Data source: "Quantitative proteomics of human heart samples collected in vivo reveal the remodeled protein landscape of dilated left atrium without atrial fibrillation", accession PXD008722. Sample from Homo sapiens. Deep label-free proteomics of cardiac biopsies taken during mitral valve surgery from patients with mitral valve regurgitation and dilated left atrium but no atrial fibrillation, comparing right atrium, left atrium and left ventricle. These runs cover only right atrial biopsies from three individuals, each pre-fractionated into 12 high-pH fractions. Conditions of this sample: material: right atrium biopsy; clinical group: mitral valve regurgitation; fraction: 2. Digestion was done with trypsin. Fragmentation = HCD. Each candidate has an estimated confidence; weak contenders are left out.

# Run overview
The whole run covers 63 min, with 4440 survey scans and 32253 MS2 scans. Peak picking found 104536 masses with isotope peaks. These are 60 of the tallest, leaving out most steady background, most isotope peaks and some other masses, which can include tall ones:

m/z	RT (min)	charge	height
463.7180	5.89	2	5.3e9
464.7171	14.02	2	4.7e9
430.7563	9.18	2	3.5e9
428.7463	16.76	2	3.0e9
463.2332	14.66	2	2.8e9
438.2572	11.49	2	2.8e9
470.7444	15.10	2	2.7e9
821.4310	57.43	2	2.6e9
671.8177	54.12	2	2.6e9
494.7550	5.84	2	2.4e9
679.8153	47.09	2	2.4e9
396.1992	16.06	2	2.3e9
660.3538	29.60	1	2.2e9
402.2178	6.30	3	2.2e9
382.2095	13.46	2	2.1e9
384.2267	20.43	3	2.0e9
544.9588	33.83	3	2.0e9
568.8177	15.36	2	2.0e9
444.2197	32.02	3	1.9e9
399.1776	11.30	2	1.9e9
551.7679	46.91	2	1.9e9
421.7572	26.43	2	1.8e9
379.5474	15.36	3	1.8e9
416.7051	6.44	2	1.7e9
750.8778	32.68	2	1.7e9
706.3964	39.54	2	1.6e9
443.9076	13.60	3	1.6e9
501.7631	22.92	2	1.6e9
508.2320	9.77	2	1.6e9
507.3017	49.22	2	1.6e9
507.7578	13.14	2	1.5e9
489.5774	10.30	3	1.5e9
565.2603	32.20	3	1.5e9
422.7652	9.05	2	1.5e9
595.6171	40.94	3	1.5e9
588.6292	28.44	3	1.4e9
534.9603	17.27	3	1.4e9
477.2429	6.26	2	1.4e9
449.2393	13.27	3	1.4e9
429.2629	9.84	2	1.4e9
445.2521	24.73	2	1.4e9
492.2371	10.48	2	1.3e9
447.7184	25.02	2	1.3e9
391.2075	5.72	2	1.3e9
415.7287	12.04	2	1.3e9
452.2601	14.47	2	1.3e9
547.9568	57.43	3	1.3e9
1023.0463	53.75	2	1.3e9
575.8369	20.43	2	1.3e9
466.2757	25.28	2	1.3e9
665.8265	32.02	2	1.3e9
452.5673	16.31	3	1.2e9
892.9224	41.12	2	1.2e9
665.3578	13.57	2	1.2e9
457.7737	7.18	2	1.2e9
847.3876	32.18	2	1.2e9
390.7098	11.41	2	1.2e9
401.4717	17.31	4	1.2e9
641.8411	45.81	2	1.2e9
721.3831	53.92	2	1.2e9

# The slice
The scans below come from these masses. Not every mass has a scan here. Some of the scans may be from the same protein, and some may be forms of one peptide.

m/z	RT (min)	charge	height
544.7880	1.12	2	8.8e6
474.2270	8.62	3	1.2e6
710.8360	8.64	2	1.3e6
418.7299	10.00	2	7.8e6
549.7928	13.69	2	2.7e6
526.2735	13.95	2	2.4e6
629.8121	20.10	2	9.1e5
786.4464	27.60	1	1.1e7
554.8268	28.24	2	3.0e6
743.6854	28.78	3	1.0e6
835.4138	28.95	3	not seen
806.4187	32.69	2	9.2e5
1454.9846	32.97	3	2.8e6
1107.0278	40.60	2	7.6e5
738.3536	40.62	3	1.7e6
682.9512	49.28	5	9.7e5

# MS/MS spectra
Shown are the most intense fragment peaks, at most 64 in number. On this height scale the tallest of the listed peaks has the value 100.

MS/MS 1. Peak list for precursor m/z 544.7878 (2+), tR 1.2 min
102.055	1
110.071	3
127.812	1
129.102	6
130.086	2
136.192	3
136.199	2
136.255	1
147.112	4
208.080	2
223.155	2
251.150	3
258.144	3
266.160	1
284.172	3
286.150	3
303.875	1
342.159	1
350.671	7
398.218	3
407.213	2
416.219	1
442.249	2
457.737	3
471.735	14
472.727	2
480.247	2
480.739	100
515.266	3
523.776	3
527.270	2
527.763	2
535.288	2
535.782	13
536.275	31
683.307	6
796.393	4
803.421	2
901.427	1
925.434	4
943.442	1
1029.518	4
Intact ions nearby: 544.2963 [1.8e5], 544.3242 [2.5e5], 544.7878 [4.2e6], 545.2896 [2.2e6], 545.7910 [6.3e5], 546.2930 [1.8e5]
Fragment annotation: y1 147.112, y6 803.421, b2 286.150, b3 442.249, b5 2+ 350.671, b6 2+ 407.213, b7 2+ 471.735, y1-H2O 129.102, y1-NH3 130.086, y2-H2O 258.144, b5-NH3 683.307, b5-NH3 2+ 342.159, b6-NH3 796.393, b7-NH3 925.434, precursor-H2O 2+ 535.782, precursor-NH3 2+ 536.275, imm(E) 102.055
Call: REREEIEK (probable, 95%)

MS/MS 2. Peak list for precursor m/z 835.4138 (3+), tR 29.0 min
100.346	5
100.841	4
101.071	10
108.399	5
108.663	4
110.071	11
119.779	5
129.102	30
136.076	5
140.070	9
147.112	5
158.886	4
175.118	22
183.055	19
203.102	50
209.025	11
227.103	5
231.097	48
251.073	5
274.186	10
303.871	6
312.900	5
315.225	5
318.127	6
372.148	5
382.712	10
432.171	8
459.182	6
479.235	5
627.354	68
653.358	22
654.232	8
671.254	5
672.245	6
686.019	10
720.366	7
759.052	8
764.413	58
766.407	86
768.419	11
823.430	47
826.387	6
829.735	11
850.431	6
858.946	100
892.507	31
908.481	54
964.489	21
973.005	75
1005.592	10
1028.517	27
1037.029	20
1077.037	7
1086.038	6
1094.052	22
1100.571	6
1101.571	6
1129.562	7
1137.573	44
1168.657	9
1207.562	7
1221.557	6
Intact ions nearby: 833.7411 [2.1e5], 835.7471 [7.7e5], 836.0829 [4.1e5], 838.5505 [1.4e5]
Fragment annotation: y1 175.118, y5 627.354, y6 764.413, y6 2+ 382.712, y7 892.507, y8 1005.592, y9 1168.657, y10 2+ 653.358, y12 2+ 766.407, y13 2+ 823.430, y14 2+ 858.946, y15 2+ 908.481, y16 2+ 973.005, y17 2+ 1037.029, y18 2+ 1094.052, y19 2+ 1137.573, b2 231.097, b3 318.127, b4 432.171, y14-NH3 2+ 850.431, y16-NH3 2+ 964.489, y17-NH3 2+ 1028.517, b6-H2O 671.254, b6-NH3 672.245, a2 203.102, precursor-NH3 3+ 829.735, PE internal 227.103, NQE internal 372.148, ESNQ internal 459.182, imm(Q) 101.071, imm(H) 110.071, imm(Y) 136.076
Call: TESNQEVANPEHYIKHPLQNR (confident, 99%)

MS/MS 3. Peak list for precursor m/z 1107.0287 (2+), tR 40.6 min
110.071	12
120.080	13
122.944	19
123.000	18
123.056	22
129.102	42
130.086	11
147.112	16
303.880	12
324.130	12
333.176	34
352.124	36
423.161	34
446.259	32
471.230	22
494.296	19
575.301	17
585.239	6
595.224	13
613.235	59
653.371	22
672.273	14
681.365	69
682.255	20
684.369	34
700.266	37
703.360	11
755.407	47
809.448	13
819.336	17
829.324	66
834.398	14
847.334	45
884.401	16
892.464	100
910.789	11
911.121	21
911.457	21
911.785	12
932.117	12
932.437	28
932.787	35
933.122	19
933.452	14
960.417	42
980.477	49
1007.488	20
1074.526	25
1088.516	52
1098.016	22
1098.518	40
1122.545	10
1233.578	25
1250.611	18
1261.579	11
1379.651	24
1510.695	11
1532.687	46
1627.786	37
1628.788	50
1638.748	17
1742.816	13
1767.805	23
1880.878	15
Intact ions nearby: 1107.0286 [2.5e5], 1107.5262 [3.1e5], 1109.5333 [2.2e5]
Fragment annotation: y1 147.112, y3 333.176, y4 446.259, y5 575.301, y6 703.360, y7 834.398, y11 1233.578, y14 1532.687, y16 1742.816, b4 471.230, b6 681.365, b9 980.477, b11 1122.545, b12 1250.611, b13 1379.651, b14 1510.695, b15 1638.748, b16 1767.805, b16 2+ 884.401, b17 1880.878, y1-H2O 129.102, y1-NH3 130.086, b17-NH3 2+ 932.437, a6 653.371, precursor-H2O 2+ 1098.016, precursor-NH3 2+ 1098.518
Call: GRQEPIPSDAAQEMQELGEK (confident, 99%)

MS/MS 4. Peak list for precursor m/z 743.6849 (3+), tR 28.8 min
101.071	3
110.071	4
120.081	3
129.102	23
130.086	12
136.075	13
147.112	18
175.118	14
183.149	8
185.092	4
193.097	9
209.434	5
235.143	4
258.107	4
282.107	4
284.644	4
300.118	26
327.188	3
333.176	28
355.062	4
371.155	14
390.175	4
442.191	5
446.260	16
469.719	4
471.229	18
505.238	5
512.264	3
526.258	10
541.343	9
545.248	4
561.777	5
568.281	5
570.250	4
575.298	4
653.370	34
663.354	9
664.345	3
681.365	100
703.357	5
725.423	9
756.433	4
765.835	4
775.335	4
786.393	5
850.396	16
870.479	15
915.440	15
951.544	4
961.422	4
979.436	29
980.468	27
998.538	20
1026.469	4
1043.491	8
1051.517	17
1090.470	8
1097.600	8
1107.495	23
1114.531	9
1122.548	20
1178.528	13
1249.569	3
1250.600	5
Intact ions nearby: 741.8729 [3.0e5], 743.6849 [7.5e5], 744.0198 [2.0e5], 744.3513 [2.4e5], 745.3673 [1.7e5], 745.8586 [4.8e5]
Compared with scan 3, the neutral mass is about 15.99 Da heavier. Recurring here: scan 3's b9, b11, b12, y1, y3, y4, y5 and y6. Moved by the same mass: that scan's y7 to 850.396, y11 to 1249.569.
Fragment annotation: y1 147.112, y3 333.176, y4 446.260, y5 575.298, y6 703.357, y7 850.396, y8 979.436, y9 1107.495, y10 1178.528, y11 1249.569, b4 471.229, b5 568.281, b5 2+ 284.644, b6 681.365, b9 980.468, b10 1051.517, b10 2+ 526.258, b11 1122.548, b11 2+ 561.777, b12 1250.600, y1-H2O 129.102, y1-NH3 130.086, y7-CH4SO 786.393, y8-CH4SO 915.440, y8-H2O 961.422, y9-CH4SO 1043.491, y9-NH3 1090.470, y9-H2O 2+ 545.248, y10-CH4SO 1114.531, y14-H2O 2+ 765.835, b6-H2O 663.354, b6-NH3 664.345, a6 653.370, PS internal 185.092, QE internal 258.107, PSD-H2O internal 282.107, PSD internal 300.118, PSDA internal 371.155, PSDAA internal 442.191, PSDAAQ internal 570.250, imm(Q) 101.071
Call: GRQEPIPSDAAQEM[+15.9949]QELGEK (confident, 99%)

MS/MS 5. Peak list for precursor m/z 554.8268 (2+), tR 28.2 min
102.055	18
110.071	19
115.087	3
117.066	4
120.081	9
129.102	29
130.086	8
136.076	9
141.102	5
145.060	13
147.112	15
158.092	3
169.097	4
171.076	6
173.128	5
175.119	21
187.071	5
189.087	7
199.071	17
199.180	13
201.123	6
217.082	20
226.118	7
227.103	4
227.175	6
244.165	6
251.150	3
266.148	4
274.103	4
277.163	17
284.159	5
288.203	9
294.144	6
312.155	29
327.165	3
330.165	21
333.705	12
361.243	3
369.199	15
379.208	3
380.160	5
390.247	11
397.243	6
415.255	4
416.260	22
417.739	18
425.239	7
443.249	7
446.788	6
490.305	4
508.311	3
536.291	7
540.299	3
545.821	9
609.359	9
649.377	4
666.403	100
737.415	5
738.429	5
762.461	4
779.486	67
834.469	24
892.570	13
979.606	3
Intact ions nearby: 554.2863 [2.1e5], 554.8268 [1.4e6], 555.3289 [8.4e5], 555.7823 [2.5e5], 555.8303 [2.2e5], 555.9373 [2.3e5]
Fragment annotation: y1 175.119, y2 288.203, y3 416.260, y4 2+ 277.163, y5 666.403, y5 2+ 333.705, y6 779.486, y6 2+ 390.247, y7 892.570, y7 2+ 446.788, y8 979.606, y8 2+ 490.305, b2 217.082, b3 330.165, b4 443.249, y1-NH3 158.092, y4-NH3 536.291, y5-NH3 649.377, y6-NH3 762.461, b2-H2O 199.071, b3-H2O 312.155, b4-H2O 425.239, a1 102.055, a2 189.087, a4 415.255, precursor-H2O 2+ 545.821, SI-CO internal 173.128, II-CO internal 199.180, SI internal 201.123, II internal 227.175, IH internal 251.150, IHQ internal 379.208, imm(H) 110.071
Call: ESIIIHQLR (confident, 99%)
Likely co-fragmented peptide: SGEPQTFTLK [z=2] - b2 145.060, y1 147.112, b3 274.103, y3 361.243, y4 508.311, y5 609.359, y6 737.415, y7 834.469

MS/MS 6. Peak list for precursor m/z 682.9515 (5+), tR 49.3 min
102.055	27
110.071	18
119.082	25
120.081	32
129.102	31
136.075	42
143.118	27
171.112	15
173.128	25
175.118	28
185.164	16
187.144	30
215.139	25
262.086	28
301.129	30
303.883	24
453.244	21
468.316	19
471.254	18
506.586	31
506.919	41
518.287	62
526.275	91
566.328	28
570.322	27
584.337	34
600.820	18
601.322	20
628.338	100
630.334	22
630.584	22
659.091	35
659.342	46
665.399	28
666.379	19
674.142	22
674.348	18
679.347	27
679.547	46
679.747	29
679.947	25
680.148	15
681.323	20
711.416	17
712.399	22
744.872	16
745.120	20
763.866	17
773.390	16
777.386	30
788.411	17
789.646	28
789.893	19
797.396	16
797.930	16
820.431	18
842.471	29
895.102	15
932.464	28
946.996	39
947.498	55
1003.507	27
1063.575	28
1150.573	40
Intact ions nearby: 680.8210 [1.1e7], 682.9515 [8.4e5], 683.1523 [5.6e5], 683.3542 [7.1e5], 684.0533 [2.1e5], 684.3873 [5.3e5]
Fragment annotation: y1 175.118, y5 711.416, y15 2+ 946.996, b7 777.386, b12 2+ 681.323, b13 3+ 506.586, b18 3+ 679.347, b2-NH3 2+ 120.081, b6-H2O 630.334, imm(E) 102.055, imm(Y) 136.075, b13 3+ isotope 506.919, y15 2+ isotope 947.498
Call: VRSFGTEDRPTDRPAPPREEIYEYIIFR picked at isotope +1 (probable, 90%)

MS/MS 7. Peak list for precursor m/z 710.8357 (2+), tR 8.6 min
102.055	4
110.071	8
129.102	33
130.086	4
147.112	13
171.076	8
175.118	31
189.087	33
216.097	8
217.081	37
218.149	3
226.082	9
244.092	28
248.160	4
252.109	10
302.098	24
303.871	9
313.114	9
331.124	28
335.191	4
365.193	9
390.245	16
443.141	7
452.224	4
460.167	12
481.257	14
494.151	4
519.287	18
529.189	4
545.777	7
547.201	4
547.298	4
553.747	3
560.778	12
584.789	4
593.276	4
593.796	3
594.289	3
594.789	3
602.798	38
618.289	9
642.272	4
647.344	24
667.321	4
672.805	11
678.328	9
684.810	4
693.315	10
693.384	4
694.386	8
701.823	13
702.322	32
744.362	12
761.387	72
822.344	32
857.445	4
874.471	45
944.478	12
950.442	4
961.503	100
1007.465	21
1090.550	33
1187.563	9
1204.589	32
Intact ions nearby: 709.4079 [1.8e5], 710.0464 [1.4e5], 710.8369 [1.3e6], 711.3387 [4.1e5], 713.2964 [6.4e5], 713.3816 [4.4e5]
Fragment annotation: y1 175.118, y3 390.245, y4 519.287, y5 647.344, y6 761.387, y7 874.471, y8 961.503, y8 2+ 481.257, y9 1090.550, y9 2+ 545.777, y10 1204.589, y10 2+ 602.798, y11 2+ 667.321, b2 217.081, b3 331.124, b4 460.167, b5 547.201, y6-NH3 744.362, y7-NH3 857.445, y8-NH3 944.478, y10-NH3 1187.563, y10-H2O 2+ 593.796, y10-NH3 2+ 594.289, b3-H2O 313.114, b4-NH3 443.141, b5-H2O 529.189, b6-H2O 642.272, a2 189.087, precursor-H2O 2+ 701.823, precursor-NH3 2+ 702.322, EN-CO internal 216.097, EN-H2O internal 226.082, EN internal 244.092, imm(E) 102.055, y10-NH3 2+ isotope 594.789
Call: SENESLNQESKR (confident, 99%)

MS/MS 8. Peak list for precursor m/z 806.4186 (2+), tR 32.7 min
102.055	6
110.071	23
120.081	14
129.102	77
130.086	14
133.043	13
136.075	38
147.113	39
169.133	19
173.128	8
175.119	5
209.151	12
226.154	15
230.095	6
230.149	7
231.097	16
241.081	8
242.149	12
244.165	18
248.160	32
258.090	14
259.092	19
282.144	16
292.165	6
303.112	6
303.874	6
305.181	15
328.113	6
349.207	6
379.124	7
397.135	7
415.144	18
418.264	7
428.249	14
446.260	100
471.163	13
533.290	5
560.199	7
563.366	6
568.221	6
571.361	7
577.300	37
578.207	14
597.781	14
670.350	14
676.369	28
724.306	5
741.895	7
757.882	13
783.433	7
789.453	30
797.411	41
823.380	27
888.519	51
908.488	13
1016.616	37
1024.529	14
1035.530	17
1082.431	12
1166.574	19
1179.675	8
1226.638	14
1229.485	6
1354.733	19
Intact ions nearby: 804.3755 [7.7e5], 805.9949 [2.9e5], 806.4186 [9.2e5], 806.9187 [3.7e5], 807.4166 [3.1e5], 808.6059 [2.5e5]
Fragment annotation: y1 147.113, y2 248.160, y3 349.207, y4 446.260, y5 577.300, y6 676.369, y7 789.453, y8 888.519, y9 1016.616, y10 1179.675, y13 2+ 741.895, b2 259.092, b6 724.306, b7 823.380, b9 1035.530, b10 1166.574, y1-H2O 129.102, y1-NH3 130.086, y2-H2O 230.149, y4-H2O 428.249, b2-H2O 241.081, b3-H2O 328.113, b4-H2O 415.144, b5-H2O 578.207, a1 102.055, a2 231.097, precursor-H2O 2+ 797.411, YK internal 292.165, imm(Y) 136.075
Call: EESSYKVIVMPTTK (confident, 99%)

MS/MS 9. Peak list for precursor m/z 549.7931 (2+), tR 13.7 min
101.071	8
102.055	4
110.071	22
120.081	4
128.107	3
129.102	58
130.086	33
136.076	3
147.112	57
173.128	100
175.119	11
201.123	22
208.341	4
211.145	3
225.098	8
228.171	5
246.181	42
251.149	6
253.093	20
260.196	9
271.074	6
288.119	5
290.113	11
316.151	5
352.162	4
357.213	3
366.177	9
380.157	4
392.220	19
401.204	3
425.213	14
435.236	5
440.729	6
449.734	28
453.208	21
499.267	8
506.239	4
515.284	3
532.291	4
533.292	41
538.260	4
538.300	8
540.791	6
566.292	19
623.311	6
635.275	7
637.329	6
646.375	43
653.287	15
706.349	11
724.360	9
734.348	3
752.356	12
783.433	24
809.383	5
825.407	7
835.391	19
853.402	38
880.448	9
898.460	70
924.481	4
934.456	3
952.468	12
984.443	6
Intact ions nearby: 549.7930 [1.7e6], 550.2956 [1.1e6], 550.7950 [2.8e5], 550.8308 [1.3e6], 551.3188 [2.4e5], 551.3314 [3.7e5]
Fragment annotation: y1 147.112, y2 246.181, y5 533.292, y6 646.375, y7 783.433, y7 2+ 392.220, y8 898.460, y8 2+ 449.734, y9 2+ 499.267, b2 201.123, b3 316.151, b4 453.208, b5 566.292, b6 623.311, b7 724.360, b8 853.402, b9 952.468, y1-H2O 129.102, y1-NH3 130.086, y2-H2O 228.171, y3-H2O 357.213, y5-H2O 515.284, y8-H2O 880.448, y8-H2O 2+ 440.729, b7-H2O 706.349, b8-H2O 835.391, b9-H2O 934.456, a2 173.128, a4 425.213, a5 538.300, a8 825.407, a9 924.481, precursor-H2O 2+ 540.791, DH-CO internal 225.098, HL internal 251.149, DH internal 253.093, GTE internal 288.119, VDH internal 352.162, DHL internal 366.177, LGTE internal 401.204, imm(E) 102.055, imm(H) 110.071
Call: TVDHLGTEVK (confident, 99%)

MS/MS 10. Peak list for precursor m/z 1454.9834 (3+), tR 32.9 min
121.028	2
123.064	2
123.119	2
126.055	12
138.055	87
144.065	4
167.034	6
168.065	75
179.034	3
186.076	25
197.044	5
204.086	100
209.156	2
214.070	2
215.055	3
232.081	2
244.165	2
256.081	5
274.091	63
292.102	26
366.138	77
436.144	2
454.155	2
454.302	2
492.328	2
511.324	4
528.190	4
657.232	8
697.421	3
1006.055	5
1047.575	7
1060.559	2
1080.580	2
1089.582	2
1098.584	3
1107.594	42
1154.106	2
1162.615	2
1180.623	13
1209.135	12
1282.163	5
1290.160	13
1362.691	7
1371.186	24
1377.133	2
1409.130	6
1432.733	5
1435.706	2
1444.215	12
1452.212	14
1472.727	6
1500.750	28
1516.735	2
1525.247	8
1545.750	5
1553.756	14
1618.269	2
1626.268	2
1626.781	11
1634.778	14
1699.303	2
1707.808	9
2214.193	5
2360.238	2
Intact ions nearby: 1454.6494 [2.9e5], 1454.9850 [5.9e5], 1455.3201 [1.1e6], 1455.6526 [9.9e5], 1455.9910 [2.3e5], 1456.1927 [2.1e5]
Fragment annotation: y2 244.165, y4 454.302, y5 511.324, y7 697.421, b4 492.328, oxonium HexNAc fragment 138.055, oxonium HexNAc fragment 144.065, oxonium HexNAc-2H2O 168.065, oxonium HexNAc-H2O 186.076, oxonium HexNAc 204.086, oxonium NeuAc-H2O 274.091, oxonium NeuAc 292.102, oxonium HexHexNAc 366.138, oxonium Hex2HexNAc 528.190, oxonium HexHexNAcNeuAc 657.232, Y0 2+ 1006.055, Y1 2+ 1107.594, Y1+Fuc 2+ 1180.623, Y2 2+ 1209.135, Y2+Fuc 2+ 1282.163, Y3 2+ 1290.160, Y4 2+ 1371.186, Y5 2+ 1452.212, Y1 2214.193, Y1+Fuc 2360.238
Call: KLHINHNN[+2350.8304]LTESVGPLPK picked at isotope +1 (probable, 90%)

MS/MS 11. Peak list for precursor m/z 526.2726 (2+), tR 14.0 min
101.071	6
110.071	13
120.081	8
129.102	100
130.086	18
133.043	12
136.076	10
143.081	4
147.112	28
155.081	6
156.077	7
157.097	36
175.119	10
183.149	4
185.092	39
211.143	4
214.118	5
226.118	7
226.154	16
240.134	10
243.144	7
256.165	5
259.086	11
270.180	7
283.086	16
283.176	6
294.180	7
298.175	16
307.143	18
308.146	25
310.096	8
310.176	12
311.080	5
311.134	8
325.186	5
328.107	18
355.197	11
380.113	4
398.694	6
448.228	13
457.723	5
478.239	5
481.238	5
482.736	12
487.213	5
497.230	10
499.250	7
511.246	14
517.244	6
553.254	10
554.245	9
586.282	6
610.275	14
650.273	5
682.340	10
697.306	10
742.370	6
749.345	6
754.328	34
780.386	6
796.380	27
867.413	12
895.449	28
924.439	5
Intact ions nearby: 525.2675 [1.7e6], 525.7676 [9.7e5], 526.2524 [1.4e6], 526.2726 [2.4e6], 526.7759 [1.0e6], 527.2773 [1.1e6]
Fragment annotation: y1 147.112, y2 310.176, y4 553.254, b6 742.370, y1-H2O 129.102, y1-NH3 130.086, b2-H2O 240.134, imm(Q) 101.071, imm(Y) 136.076
Call: KEQLNEYK (possible, 55%)

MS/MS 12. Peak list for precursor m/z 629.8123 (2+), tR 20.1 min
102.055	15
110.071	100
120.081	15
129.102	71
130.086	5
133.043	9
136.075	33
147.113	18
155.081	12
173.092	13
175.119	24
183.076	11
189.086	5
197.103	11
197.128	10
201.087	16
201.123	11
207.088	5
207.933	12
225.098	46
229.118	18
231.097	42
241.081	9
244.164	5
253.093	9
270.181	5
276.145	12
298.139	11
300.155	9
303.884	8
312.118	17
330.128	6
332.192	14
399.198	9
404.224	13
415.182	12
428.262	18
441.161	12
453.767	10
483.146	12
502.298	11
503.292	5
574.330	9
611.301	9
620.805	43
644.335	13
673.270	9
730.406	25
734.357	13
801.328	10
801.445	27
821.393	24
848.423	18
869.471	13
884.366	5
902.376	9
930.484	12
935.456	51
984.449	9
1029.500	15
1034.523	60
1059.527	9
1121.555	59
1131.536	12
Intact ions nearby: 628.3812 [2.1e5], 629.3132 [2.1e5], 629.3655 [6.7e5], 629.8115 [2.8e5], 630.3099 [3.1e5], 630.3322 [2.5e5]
Fragment annotation: y1 175.119, y4 428.262, y6 644.335, y8 848.423, y9 935.456, y10 1034.523, y11 1121.555, b2 225.098, b2-H2O 207.088, a2 197.103, precursor-H2O 2+ 620.805, imm(E) 102.055, imm(H) 110.071, imm(F) 120.081
Call: HSVSGFSEPVGR (confident, 99%)

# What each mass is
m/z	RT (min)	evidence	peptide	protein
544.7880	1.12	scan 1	REREEIEK	PDAP1
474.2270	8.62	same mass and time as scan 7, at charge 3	SENESLNQESKR	SETD3
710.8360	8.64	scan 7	SENESLNQESKR	SETD3
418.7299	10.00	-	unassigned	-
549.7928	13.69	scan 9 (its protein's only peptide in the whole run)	TVDHLGTEVK	PLAC9 (rests on one peptide)
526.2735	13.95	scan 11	KEQLNEYK (uncertain)	PLEC, if the peptide is right
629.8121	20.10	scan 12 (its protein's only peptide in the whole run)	HSVSGFSEPVGR	CEFIP (rests on one peptide)
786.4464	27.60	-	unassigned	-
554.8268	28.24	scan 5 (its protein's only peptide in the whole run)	ESIIIHQLR	FILIP1 (rests on one peptide)
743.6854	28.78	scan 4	GRQEPIPSDAAQEM[+15.9949]QELGEK	FYCO1
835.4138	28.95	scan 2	TESNQEVANPEHYIKHPLQNR	EIF4E
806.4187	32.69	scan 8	EESSYKVIVMPTTK	IARS2
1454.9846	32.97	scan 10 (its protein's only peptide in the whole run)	KLHINHNN[+2350.8304]LTESVGPLPK picked at isotope +1	LUM (rests on one peptide)
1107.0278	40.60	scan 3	GRQEPIPSDAAQEMQELGEK	FYCO1
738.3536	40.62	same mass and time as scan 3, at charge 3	GRQEPIPSDAAQEMQELGEK	FYCO1
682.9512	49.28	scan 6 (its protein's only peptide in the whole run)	VRSFGTEDRPTDRPAPPREEIYEYIIFR picked at isotope +1	LSM14B (rests on one peptide)